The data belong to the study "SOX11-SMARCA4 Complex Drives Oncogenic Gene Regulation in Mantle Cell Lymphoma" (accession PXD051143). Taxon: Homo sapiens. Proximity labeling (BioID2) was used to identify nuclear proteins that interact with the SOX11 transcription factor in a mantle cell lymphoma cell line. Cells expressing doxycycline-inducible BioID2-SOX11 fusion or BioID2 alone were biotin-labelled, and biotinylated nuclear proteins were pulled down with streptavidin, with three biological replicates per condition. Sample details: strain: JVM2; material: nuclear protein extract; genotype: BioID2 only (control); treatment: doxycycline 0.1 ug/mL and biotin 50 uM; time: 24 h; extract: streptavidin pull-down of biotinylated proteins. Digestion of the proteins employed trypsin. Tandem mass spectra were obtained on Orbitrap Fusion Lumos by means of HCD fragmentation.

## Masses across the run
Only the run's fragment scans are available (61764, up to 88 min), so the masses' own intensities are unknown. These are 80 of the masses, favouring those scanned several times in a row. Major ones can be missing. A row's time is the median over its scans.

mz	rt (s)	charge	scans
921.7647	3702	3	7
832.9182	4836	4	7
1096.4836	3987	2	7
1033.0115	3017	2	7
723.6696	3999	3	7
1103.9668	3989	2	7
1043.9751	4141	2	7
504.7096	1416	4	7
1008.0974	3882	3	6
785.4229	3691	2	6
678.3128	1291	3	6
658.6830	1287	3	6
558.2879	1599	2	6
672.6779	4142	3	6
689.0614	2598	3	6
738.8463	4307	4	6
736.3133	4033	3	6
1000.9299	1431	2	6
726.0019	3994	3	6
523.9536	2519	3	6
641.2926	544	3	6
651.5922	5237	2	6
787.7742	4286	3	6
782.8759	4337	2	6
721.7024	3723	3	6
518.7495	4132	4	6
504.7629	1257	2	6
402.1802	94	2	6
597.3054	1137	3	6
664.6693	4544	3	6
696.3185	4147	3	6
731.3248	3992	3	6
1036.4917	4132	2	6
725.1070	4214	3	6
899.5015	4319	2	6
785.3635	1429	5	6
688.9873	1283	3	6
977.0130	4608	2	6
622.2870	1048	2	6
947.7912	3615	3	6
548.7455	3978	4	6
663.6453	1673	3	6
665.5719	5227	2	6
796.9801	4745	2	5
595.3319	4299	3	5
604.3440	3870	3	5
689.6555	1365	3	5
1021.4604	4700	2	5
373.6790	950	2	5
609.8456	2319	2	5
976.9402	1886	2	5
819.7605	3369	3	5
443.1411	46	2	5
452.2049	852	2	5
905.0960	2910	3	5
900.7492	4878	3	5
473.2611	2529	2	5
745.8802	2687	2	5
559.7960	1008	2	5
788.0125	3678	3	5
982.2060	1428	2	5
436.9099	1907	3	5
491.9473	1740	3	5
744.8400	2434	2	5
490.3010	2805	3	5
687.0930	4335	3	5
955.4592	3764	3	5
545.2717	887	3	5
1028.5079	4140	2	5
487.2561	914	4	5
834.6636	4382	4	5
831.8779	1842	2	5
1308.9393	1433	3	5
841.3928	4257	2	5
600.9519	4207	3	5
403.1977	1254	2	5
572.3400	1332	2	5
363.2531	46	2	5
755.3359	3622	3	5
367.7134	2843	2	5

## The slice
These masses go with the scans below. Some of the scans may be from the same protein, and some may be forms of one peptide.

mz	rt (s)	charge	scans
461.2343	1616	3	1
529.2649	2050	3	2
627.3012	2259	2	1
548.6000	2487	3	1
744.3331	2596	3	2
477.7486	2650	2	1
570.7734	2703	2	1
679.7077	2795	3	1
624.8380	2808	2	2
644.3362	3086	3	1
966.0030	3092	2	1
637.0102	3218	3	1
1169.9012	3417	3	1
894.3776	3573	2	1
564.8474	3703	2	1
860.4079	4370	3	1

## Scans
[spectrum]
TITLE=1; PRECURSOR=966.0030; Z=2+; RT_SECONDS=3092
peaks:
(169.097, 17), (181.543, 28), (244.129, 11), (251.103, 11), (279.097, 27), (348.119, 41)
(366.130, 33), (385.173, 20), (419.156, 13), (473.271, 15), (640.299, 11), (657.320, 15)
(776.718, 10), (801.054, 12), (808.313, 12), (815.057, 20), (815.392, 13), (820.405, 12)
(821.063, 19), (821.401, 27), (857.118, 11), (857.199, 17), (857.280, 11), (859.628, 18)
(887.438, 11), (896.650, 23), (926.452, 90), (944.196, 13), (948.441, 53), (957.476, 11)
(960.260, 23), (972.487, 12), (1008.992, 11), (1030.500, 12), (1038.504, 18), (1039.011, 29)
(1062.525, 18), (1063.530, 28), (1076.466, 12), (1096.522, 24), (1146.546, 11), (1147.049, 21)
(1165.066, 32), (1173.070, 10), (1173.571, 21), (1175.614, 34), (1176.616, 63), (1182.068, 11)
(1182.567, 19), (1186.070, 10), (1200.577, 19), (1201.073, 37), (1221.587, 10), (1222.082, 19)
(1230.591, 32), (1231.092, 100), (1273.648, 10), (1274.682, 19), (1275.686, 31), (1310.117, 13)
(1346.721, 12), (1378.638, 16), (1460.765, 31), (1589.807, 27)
Peptide: AATVENAVLLETNTVEEK (prob. 0.90)
Source protein: Telomere-associated protein RIF1 (RIF1, Q5UIP0)
Peak identities: {"b3": 244.129, "b7-NH3": 640.299, "b7": 657.320, "y7": 820.405, "y9": 1062.525, "y10": 1175.614, "y11": 1274.682}

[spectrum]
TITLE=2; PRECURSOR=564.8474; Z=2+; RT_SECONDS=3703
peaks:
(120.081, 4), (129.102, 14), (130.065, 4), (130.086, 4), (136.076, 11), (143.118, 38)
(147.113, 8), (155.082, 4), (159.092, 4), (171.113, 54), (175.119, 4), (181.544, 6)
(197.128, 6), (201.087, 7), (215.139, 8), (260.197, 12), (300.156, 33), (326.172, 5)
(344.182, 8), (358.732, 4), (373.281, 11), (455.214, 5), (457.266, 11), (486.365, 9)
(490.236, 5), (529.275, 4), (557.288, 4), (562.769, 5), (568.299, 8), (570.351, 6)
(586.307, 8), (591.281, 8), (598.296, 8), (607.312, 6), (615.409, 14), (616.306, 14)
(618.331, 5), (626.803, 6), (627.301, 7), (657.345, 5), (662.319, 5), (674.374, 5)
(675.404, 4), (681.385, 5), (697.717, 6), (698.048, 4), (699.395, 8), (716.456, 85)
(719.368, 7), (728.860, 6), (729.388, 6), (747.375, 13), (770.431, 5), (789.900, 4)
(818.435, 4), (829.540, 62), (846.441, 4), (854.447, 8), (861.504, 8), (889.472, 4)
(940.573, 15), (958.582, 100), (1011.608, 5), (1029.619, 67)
Peptide: VAEITELILK (prob. 0.99)
Source protein: Exosome complex component RRP45 (EXOSC9, Q06265)
Peak identities: {"y1-H2O": 129.102, "y1-NH3": 130.086, "a2": 143.118, "y1": 147.113, "b2": 171.113, "int. IT-H2O": 197.128, "int. AE": 201.087, "int. IT": 215.139, "y2": 260.197, "b3": 300.156, "int. EIT-H2O": 326.172, "int. EIT": 344.182, "y6²⁺": 358.732, "y3": 373.281, "int. ITEL": 457.266, "y4": 486.365, "y5": 615.409, "y6": 716.456, "y7": 829.540, "y8-H2O": 940.573, "y8": 958.582, "y9-H2O": 1011.608, "y9": 1029.619}

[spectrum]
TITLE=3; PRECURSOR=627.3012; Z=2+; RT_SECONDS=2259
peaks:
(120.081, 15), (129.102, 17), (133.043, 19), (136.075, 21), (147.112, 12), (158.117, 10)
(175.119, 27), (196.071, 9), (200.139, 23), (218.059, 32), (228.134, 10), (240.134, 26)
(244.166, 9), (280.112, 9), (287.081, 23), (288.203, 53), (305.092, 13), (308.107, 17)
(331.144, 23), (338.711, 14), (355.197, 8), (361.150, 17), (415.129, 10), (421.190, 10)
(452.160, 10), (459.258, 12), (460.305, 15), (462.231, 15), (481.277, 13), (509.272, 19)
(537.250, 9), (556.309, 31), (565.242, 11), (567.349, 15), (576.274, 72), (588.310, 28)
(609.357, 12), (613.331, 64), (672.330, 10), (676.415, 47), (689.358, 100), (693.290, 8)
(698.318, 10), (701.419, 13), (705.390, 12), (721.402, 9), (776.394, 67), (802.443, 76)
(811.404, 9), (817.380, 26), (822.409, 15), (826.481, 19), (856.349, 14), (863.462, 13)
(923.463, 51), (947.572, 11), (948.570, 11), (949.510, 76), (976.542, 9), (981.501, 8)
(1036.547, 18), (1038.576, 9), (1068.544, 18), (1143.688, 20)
Peptide: GSC[Carbamidomethyl]FLINTADR (prob. 0.98)
Source protein: Retinoblastoma-binding protein 5 (RBBP5, Q15291)
Peak identities: {"imm F": 120.081, "imm C(cam)": 133.043, "y1": 175.119, "b3-H2O": 287.081, "b3": 305.092, "int. C[Carbamidomethyl]FL": 421.190, "b4": 452.160, "y4": 462.231, "a5": 537.250, "b5": 565.242, "y5": 576.274, "y6-NH3": 672.330, "y6": 689.358, "y7": 802.443, "y8": 949.510}

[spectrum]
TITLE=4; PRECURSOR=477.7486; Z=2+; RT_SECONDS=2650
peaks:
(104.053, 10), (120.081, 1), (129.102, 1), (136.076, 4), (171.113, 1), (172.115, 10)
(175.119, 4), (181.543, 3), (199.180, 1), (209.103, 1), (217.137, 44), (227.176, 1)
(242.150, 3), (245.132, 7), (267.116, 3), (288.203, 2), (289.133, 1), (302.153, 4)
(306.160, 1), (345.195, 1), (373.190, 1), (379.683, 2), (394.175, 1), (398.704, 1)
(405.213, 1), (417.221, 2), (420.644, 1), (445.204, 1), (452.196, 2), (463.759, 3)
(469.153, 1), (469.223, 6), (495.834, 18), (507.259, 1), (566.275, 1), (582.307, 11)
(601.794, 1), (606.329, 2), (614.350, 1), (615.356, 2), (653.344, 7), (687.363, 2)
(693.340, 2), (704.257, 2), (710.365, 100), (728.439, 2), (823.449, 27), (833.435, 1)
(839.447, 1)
Peptide: MLGALYMR (prob. 0.99)
Source protein: Pre-mRNA-splicing factor 38A (PRPF38A, Q8NAV1)
Peak identities: {"imm M": 104.053, "imm Y": 136.076, "int. LG": 171.113, "y1": 175.119, "a2": 217.137, "int. LGA": 242.150, "b2": 245.132, "y2-NH3": 289.133, "b3": 302.153, "y2": 306.160, "a4": 345.195, "b4": 373.190, "int. GALY": 405.213, "y3-NH3": 452.196, "y3": 469.223, "y4": 582.307, "y5": 653.344, "y6-NH3": 693.340, "y6": 710.365, "y7": 823.449}

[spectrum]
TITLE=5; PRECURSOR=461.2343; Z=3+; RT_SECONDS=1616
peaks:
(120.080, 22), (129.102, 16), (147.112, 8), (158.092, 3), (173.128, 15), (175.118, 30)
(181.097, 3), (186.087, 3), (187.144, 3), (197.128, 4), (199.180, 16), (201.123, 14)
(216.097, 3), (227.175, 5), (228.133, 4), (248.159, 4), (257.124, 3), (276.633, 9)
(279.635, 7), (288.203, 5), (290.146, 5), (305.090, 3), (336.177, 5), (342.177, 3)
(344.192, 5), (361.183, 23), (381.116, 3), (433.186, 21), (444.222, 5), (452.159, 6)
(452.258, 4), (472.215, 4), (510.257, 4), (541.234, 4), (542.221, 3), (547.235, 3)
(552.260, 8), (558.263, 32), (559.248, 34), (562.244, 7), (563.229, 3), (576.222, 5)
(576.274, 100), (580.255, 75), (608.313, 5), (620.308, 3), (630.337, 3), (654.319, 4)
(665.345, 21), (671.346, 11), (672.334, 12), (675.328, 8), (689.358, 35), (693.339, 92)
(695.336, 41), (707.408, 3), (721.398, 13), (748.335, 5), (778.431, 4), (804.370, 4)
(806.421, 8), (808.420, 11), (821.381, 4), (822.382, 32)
Relative to scan 3, this peptide measures about 128.09 Da heavier. Recurring here: scan 3's y1, y5 and y6. Moved by the same mass: scan 3's b3 to 433.186 (b4 here), b4 to 580.255 (b5 here), b5 to 693.339 (b6 here).
Peptide: KGSC[Carbamidomethyl]FLINTADR (prob. 0.99)
Source protein: Retinoblastoma-binding protein 5 (RBBP5, Q15291)
Peak identities: {"imm F": 120.080, "y1-NH3": 158.092, "y1": 175.118, "y3²⁺": 181.097, "int. LI-CO": 199.180, "int. NT": 216.097, "int. LI": 227.175, "int. IN": 228.133, "y5-H2O²⁺": 279.635, "y2": 290.146, "int. GSC[Carbamidomethyl]": 305.090, "y6-H2O²⁺": 336.177, "y3": 361.183, "b4": 433.186, "y4-H2O": 444.222, "int. GSC[Carbamidomethyl]F": 452.159, "a5": 552.260, "y5-H2O": 558.263, "y5-NH3": 559.248, "b5-H2O": 562.244, "b5-NH3": 563.229, "y5": 576.274, "b5": 580.255, "a6": 665.345, "y6-H2O": 671.346, "y6-NH3": 672.334, "b6-H2O": 675.328, "y6": 689.358, "b6": 693.339, "a7": 778.431, "b7": 806.421}

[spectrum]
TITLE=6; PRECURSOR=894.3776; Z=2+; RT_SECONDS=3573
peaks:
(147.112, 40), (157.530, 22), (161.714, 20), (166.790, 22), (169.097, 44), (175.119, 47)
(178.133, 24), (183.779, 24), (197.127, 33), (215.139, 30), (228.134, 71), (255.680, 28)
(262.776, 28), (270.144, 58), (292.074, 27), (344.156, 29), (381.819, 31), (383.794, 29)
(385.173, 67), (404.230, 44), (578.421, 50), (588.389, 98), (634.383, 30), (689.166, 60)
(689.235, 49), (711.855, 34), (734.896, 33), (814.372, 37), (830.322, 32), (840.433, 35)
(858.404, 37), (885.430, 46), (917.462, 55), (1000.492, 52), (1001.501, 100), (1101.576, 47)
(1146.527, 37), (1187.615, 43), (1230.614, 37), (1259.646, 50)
Peptide: unidentified

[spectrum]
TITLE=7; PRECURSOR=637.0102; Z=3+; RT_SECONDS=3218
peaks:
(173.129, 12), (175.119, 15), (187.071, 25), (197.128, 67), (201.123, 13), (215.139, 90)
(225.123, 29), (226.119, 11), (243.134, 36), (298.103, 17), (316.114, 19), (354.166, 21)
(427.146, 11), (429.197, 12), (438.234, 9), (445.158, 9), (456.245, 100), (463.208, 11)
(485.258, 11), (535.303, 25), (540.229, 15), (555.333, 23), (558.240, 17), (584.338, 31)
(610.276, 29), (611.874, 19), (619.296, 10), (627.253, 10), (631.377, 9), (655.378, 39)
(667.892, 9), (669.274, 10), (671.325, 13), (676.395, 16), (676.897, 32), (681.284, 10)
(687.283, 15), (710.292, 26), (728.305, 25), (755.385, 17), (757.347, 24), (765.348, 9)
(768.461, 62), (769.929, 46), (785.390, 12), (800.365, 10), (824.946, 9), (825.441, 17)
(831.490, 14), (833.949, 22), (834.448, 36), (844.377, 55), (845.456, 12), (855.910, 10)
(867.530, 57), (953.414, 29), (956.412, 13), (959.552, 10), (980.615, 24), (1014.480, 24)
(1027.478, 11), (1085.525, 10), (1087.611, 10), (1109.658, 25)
Peptide: EIEGEEIEIVLAKPPDK (prob. 0.99)
Source protein: Heterogeneous nuclear ribonucleoprotein R (HNRNPR, O43390)
Peak identities: {"int. EG": 187.071, "a2": 215.139, "b2-H2O": 225.123, "b2": 243.134, "int. EGE-H2O": 298.103, "int. EGE": 316.114, "b3-H2O": 354.166, "b4": 429.197, "y4-H2O": 438.234, "int. EGEE": 445.158, "y4": 456.245, "int. EIEI": 485.258, "b5-H2O": 540.229, "y10²⁺": 555.333, "b5": 558.240, "y5": 584.338, "y11²⁺": 611.874, "y6": 655.378, "b6-H2O": 669.274, "y12²⁺": 676.395, "b6": 687.283, "y7": 768.461, "b7": 800.365, "y15-H2O²⁺": 824.946, "y15-NH3²⁺": 825.441, "y15²⁺": 833.949, "y15²⁺ iso1": 834.448, "y8": 867.530, "y9": 980.615, "y10": 1109.658}
Another precursor seems to contribute: SVQQTVELLTR, 2+, precursor 637.36. Ions: y1 175.119, y5 631.377, y7 831.490, y8 959.552, y9 1087.611

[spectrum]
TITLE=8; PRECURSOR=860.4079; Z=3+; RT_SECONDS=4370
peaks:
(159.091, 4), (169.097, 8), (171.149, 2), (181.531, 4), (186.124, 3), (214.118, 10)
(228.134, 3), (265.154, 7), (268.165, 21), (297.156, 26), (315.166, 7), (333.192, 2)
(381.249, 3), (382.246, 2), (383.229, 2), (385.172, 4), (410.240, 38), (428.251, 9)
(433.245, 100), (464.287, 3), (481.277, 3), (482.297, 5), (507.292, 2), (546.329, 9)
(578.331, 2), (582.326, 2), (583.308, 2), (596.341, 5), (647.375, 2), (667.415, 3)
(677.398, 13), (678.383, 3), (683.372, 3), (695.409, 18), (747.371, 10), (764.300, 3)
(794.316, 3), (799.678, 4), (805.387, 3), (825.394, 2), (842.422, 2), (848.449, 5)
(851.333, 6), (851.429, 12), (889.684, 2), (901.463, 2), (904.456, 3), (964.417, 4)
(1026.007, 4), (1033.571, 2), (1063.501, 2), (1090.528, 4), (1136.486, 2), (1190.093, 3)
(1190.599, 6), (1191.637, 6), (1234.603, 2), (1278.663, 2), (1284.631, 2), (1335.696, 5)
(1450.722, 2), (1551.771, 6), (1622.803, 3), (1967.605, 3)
Peptide: LVSASTDNIVSQWDVLSGDC[Propionamide]DQR (prob. 0.35)
Source protein: Retinoblastoma-binding protein 5 (RBBP5, Q15291), if the peptide is right
Peak identities: {"imm W": 159.091, "y6": 764.300, "y7": 851.333, "b9": 901.463, "y8": 964.417}

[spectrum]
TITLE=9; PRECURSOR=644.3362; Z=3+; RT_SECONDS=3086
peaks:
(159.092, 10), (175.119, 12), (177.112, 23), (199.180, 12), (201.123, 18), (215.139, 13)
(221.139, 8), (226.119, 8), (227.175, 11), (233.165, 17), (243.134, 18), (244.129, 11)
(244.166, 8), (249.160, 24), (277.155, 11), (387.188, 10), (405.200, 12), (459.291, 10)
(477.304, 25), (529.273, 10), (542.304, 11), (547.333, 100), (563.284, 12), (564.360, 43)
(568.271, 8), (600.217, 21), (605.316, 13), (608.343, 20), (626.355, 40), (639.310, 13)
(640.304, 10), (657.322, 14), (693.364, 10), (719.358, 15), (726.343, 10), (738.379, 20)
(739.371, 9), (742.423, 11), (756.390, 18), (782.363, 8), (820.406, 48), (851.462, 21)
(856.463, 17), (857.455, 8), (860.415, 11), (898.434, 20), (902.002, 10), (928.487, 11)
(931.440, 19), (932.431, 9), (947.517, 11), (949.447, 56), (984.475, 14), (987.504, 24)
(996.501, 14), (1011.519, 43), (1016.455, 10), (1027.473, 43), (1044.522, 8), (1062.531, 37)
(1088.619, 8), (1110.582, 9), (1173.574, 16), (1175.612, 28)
The same neutral mass as scan 1, in a different charge state and at about the same time. The peaks in common include scan 1's b3, b7, y7, y9 and y10.
Peptide: AATVENAVLLETNTVEEK (prob. 0.99)
Source protein: Telomere-associated protein RIF1 (RIF1, Q5UIP0)
Peak identities: {"b3-H2O": 226.119, "b3": 244.129, "y3-H2O": 387.188, "y3": 405.200, "b6-H2O": 568.271, "y5": 605.316, "b7-H2O": 639.310, "b7": 657.322, "y6": 719.358, "b8-H2O": 738.379, "b8": 756.390, "y7": 820.406, "b9-H2O": 851.462, "y8-H2O": 931.440, "y8-NH3": 932.431, "y8": 949.447, "y9-H2O": 1044.522, "y9": 1062.531, "y10": 1175.612}

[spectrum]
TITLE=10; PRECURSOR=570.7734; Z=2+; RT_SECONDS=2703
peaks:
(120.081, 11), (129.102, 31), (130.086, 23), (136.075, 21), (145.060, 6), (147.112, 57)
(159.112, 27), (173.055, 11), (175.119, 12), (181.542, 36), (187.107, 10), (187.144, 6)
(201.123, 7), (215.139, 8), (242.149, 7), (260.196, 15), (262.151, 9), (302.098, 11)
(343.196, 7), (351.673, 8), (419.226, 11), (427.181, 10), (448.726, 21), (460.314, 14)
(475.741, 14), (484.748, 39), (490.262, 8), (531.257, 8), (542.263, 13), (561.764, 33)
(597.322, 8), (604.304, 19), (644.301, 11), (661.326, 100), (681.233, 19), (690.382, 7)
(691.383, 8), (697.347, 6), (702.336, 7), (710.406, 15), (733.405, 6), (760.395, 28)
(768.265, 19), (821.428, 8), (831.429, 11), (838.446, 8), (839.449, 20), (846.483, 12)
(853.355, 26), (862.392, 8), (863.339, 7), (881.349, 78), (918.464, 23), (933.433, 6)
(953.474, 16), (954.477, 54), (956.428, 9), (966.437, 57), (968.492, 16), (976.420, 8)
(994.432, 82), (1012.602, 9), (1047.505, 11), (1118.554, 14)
Peptide: GDEELDSLIK with a sodium ion in place of a proton (+21.982 Da) (unlocalised) (prob. 0.90)
Source protein: Histone H2A.Z (H2AZ1, P0C0S5) (or a close relative)
Peak identities: {"y1-H2O": 129.102, "y1-NH3": 130.086, "a2": 145.060, "y1": 147.112, "b2": 173.055, "int. SL": 201.123, "y2": 260.196, "b3": 302.098, "y4": 460.314, "y8-H2O²⁺": 475.741, "y8²⁺": 484.748, "y9²⁺": 542.263, "prec-H2O²⁺": 561.764, "y5": 597.322, "b6": 681.233, "y6": 710.406, "b7": 768.265, "y7": 839.449, "a8": 853.355, "b8-H2O": 863.339, "b8": 881.349, "a9": 966.437, "y8": 968.492, "b9-H2O": 976.420, "b9": 994.432}

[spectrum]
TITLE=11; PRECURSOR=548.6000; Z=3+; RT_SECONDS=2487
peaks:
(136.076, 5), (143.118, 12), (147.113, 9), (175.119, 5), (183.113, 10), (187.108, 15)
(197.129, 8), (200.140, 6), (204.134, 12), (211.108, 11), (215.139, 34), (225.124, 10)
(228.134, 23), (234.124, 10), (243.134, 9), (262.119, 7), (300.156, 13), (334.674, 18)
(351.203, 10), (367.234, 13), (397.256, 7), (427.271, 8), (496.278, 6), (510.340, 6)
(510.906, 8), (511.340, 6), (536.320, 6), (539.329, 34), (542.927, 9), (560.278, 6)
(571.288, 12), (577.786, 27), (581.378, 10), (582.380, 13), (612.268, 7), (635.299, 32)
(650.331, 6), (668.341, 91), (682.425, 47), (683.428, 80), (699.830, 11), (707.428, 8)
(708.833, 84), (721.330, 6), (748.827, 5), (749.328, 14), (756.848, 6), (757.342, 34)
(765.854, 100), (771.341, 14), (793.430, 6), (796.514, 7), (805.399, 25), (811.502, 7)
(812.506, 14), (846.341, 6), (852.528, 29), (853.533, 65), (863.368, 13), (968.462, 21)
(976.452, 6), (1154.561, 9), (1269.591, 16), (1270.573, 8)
Peptide: INFDK[Carboxymethyl]YHPGYFGK (prob. 0.75)
Source protein: Large ribosomal subunit protein uL15 (RPL27A, P46776), if the peptide is right
Peak identities: {"imm Y": 136.076, "y1": 147.113, "y2-NH3": 187.108, "a2": 200.140, "y2": 204.134, "b2-NH3": 211.108, "b2": 228.134, "int. NF-CO": 234.124, "int. NF": 262.119, "y6²⁺": 334.674, "y3": 351.203, "y12³⁺": 510.906, "prec-NH3³⁺": 542.927, "y5": 571.288, "y9²⁺": 577.786, "int. FDK[Carboxymethyl]Y": 612.268, "y10²⁺": 635.299, "y6": 668.341, "y11-H2O²⁺": 699.830, "y11²⁺": 708.833, "y12-H2O²⁺": 756.848, "y12-NH3²⁺": 757.342, "y12²⁺": 765.854, "y7": 805.399, "y8": 968.462, "b7": 976.452, "y9": 1154.561, "y10": 1269.591}

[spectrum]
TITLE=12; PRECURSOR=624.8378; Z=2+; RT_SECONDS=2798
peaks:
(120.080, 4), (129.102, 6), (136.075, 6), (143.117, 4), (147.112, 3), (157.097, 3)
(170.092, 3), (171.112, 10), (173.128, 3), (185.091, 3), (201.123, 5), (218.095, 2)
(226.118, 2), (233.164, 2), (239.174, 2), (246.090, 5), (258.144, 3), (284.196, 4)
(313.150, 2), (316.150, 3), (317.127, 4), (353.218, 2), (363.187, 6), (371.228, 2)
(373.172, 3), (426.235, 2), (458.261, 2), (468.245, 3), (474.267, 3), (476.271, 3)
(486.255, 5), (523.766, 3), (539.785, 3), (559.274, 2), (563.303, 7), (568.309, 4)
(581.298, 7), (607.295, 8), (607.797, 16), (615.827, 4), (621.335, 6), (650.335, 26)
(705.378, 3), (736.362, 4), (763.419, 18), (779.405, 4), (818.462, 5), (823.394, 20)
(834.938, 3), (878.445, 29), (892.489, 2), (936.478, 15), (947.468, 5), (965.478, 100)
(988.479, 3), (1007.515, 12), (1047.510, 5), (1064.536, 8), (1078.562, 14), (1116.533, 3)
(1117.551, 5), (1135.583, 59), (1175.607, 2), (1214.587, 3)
Peptide: IGISDISSLSEK (prob. 0.99)
Source protein: Telomere-associated protein RIF1 (RIF1, Q5UIP0)
Peak identities: {"y1-H2O": 129.102, "a2": 143.117, "y1": 147.112, "b2": 171.112, "int. IS-CO": 173.128, "int. IS": 201.123, "y2-H2O": 258.144, "b3": 284.196, "int. ISD": 316.150, "b4-H2O": 353.218, "y3": 363.187, "b4": 371.228, "int. GISD": 373.172, "y4-H2O": 458.261, "b5-H2O": 468.245, "y4": 476.271, "b5": 486.255, "y10²⁺": 539.785, "y5": 563.303, "prec-H2O²⁺": 615.827, "y6": 650.335, "y7": 763.419, "y8": 878.445, "y9-H2O": 947.468, "y9": 965.478, "y10": 1078.562, "y11": 1135.583}

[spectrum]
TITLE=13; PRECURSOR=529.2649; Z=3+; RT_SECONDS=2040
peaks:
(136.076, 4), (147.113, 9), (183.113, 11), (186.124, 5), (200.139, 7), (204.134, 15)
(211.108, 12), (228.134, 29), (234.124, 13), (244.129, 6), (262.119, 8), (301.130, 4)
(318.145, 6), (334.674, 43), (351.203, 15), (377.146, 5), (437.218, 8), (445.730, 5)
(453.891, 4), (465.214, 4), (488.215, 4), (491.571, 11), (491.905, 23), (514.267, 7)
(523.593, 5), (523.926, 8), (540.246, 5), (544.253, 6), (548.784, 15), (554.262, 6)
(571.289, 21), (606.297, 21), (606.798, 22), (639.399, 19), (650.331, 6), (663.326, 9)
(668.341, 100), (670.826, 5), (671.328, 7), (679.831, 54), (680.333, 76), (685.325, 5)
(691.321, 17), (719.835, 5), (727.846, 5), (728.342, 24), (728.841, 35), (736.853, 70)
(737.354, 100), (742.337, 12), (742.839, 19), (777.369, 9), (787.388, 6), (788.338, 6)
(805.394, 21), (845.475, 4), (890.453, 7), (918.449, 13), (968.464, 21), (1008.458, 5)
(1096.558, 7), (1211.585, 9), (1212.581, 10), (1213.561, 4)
Peptide: INFDKYHPGYFGK (prob. 0.99)
Source protein: Large ribosomal subunit protein uL15 (RPL27A, P46776)
Peak identities: {"imm Y": 136.076, "y1": 147.113, "y2-H2O": 186.124, "a2": 200.139, "y2": 204.134, "b2-NH3": 211.108, "b2": 228.134, "int. NF-CO": 234.124, "int. DK": 244.129, "int. NF": 262.119, "int. YH": 301.130, "int. PGY": 318.145, "y6²⁺": 334.674, "y3": 351.203, "int. NFD": 377.146, "int. PGYF": 465.214, "y12³⁺": 491.571, "y4": 514.267, "prec-NH3³⁺": 523.593, "prec-NH3³⁺ iso1": 523.926, "int. DKYH": 544.253, "y9²⁺": 548.784, "y5-NH3": 554.262, "y5": 571.289, "y10²⁺": 606.297, "y10²⁺ iso1": 606.798, "y6": 668.341, "y11-H2O²⁺": 670.826, "y11-H2O²⁺ iso1": 671.328, "y11²⁺": 679.831, "y11²⁺ iso1": 680.333, "y12-H2O²⁺": 727.846, "y12-NH3²⁺": 728.342, "y12-NH3²⁺ iso1": 728.841, "y12²⁺": 736.853, "y12²⁺ iso1": 737.354, "y7": 805.394, "a7": 890.453, "b7": 918.449, "y8": 968.464, "y9": 1096.558, "y10": 1211.585, "y10 iso1": 1212.581}

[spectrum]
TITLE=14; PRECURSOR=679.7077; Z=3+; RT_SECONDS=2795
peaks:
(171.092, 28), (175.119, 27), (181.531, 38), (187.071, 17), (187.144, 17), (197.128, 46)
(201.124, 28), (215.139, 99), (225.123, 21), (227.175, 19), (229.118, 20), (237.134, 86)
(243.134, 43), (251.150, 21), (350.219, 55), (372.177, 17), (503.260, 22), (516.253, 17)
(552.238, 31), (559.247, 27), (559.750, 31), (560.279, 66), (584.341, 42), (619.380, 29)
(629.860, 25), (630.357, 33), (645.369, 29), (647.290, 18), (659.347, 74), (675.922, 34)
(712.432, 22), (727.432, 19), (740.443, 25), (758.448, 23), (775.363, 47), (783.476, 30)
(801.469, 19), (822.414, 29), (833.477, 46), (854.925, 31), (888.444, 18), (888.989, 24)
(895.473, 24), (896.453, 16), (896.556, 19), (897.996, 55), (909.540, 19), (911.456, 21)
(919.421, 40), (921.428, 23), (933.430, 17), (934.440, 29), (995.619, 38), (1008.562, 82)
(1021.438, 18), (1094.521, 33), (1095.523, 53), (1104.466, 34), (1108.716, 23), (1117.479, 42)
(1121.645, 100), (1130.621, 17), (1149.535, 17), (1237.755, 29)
Compared with scan 7, the neutral mass is about 128.09 Da heavier. Shared peaks include that scan's b2. Shifted by that mass: that scan's y4 to 584.341 (y5 here), y5 to 712.432 (y6 here), y6 to 783.476 (y7 here), y7 to 896.556 (y8 here), y8 to 995.619 (y9 here).
Peptide: EIEGEEIEIVLAKPPDKK (prob. 0.99)
Source protein: Heterogeneous nuclear ribonucleoprotein R (HNRNPR, O43390)
Peak identities: {"a2": 215.139, "b2-H2O": 225.123, "b2": 243.134, "b3": 372.177, "y5": 584.341, "y11²⁺": 619.380, "y12²⁺": 675.922, "y6": 712.432, "y13²⁺": 740.443, "y7": 783.476, "y15²⁺": 833.477, "y16-H2O²⁺": 888.989, "y8": 896.556, "y16²⁺": 897.996, "y9": 995.619, "y10": 1108.716, "y11": 1237.755}

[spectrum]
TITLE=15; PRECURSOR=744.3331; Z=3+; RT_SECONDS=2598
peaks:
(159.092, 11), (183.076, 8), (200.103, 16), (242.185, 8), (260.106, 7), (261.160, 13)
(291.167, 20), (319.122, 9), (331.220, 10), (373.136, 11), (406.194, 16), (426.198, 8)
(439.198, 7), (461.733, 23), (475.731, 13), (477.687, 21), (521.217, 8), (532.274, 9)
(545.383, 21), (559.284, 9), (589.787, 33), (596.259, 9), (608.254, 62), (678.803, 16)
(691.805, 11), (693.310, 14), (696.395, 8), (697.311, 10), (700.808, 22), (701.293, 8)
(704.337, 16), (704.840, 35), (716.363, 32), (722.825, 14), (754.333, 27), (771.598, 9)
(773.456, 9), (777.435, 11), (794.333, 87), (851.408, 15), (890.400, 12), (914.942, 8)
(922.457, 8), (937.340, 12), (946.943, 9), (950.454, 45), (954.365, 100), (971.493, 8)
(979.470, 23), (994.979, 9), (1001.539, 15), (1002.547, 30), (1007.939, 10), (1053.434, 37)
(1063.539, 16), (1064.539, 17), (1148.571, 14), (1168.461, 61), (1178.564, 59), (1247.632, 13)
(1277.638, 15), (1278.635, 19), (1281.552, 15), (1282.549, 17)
Peptide: AQQMHTGPVLDVC[Carbamidomethyl]WSDDGSK (prob. 0.99)
Source protein: mRNA export factor RAE1 (RAE1, P78406)
Peak identities: {"imm W": 159.092, "b2-NH3": 183.076, "b2": 200.103, "int. QM": 260.106, "y3": 291.167, "y4": 406.194, "b8²⁺": 426.198, "b9²⁺": 475.731, "y8²⁺": 477.687, "y5": 521.217, "b10²⁺": 532.274, "b11²⁺": 589.787, "b5": 596.259, "y6": 608.254, "b6": 697.311, "b7": 754.333, "y7": 794.333, "a9": 922.457, "y8-NH3": 937.340, "b9": 950.454, "y8": 954.365, "y18-NH3²⁺": 1007.939, "y9": 1053.434, "b10": 1063.539, "b10 iso1": 1064.539, "y10": 1168.461, "b11": 1178.564, "b12": 1277.638, "b12 iso1": 1278.635, "y11": 1281.552, "y11 iso1": 1282.549}

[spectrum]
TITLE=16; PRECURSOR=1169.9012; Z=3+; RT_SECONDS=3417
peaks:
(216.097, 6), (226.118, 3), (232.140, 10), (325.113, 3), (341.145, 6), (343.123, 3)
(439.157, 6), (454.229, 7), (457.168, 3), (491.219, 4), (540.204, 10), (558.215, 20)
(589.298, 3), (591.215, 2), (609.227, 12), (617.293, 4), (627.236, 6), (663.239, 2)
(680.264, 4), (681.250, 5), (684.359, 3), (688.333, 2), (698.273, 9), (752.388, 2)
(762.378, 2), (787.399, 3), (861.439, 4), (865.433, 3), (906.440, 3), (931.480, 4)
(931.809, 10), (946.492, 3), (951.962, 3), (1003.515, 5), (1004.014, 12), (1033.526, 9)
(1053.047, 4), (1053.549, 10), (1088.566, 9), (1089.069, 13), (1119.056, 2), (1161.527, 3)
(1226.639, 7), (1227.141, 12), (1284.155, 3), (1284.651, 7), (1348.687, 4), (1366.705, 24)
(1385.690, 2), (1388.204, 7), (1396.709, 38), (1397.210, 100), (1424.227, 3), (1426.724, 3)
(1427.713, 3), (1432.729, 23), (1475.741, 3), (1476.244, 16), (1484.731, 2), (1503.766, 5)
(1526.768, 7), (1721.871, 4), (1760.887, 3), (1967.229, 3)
Peptide: SN[Ammonia-loss]GTNTSAPQDIYAVNGIAFHPVHGTLATVGSDGR (prob. 0.70)
Source protein: mRNA export factor RAE1 (RAE1, P78406), if the peptide is right
Peak identities: {"int. TN": 216.097, "int. PQ": 226.118, "y2": 232.140, "b4-H2O": 325.113, "int. PQD": 341.145, "b4": 343.123, "b5-H2O": 439.157, "int. PQDI": 454.229, "b5": 457.168, "y5": 491.219, "b6-H2O": 540.204, "b6": 558.215, "int. PQDIY": 617.293, "b7-H2O": 627.236, "int. PQDIYA": 688.333, "b8-H2O": 698.273, "y15²⁺": 752.388, "y8": 762.378, "y17²⁺": 861.439, "y19²⁺": 946.492, "y20²⁺": 1003.515, "y11": 1033.526, "y21²⁺": 1053.047, "y21²⁺ iso1": 1053.549, "y22²⁺": 1088.566, "y22²⁺ iso1": 1089.069, "y24²⁺": 1226.639, "y24²⁺ iso1": 1227.141, "y25²⁺": 1284.155, "y25²⁺ iso1": 1284.651, "y14-H2O": 1348.687, "y14": 1366.705, "y27-NH3²⁺": 1388.204, "y27²⁺": 1396.709, "y27²⁺ iso1": 1397.210, "y29²⁺": 1475.741, "y15": 1503.766, "y17": 1721.871}

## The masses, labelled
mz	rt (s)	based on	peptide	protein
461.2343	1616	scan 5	KGSC[Carbamidomethyl]FLINTADR	RBBP5
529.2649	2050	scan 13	INFDKYHPGYFGK	RPL27A
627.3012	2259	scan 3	GSC[Carbamidomethyl]FLINTADR	RBBP5
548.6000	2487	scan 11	INFDK[Carboxymethyl]YHPGYFGK (uncertain)	RPL27A, if the peptide is right
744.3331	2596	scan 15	AQQMHTGPVLDVC[Carbamidomethyl]WSDDGSK	RAE1
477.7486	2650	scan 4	MLGALYMR	PRPF38A
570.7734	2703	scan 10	GDEELDSLIK with a sodium ion in place of a proton (+21.982 Da) (unlocalised)	H2AZ1 (or a close relative)
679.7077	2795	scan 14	EIEGEEIEIVLAKPPDKK	HNRNPR
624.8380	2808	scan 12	IGISDISSLSEK	RIF1
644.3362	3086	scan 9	AATVENAVLLETNTVEEK	RIF1
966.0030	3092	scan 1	AATVENAVLLETNTVEEK	RIF1
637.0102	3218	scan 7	EIEGEEIEIVLAKPPDK	HNRNPR
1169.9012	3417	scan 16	SN[Ammonia-loss]GTNTSAPQDIYAVNGIAFHPVHGTLATVGSDGR (uncertain)	RAE1, if the peptide is right
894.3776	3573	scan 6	no label	-
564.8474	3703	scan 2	VAEITELILK	EXOSC9
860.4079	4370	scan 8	LVSASTDNIVSQWDVLSGDC[Propionamide]DQR (only a guess)	RBBP5, if the peptide is right

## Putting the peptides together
- Scans 1, 9 and 12: 2 peptides of Telomere-associated protein RIF1 (RIF1, Q5UIP0). These scans cover residues 1359-1376 and 1700-1711 of its 2472 residues.
- Scans 3 and 5: 2 peptides of Retinoblastoma-binding protein 5 (RBBP5, Q15291). These scans cover residues 209-220 of its 538 residues. Scan 8 may belong here too.
- Scans 7 and 14: 2 peptides of Heterogeneous nuclear ribonucleoprotein R (HNRNPR, O43390). These scans cover residues 398-415 of its 633 residues.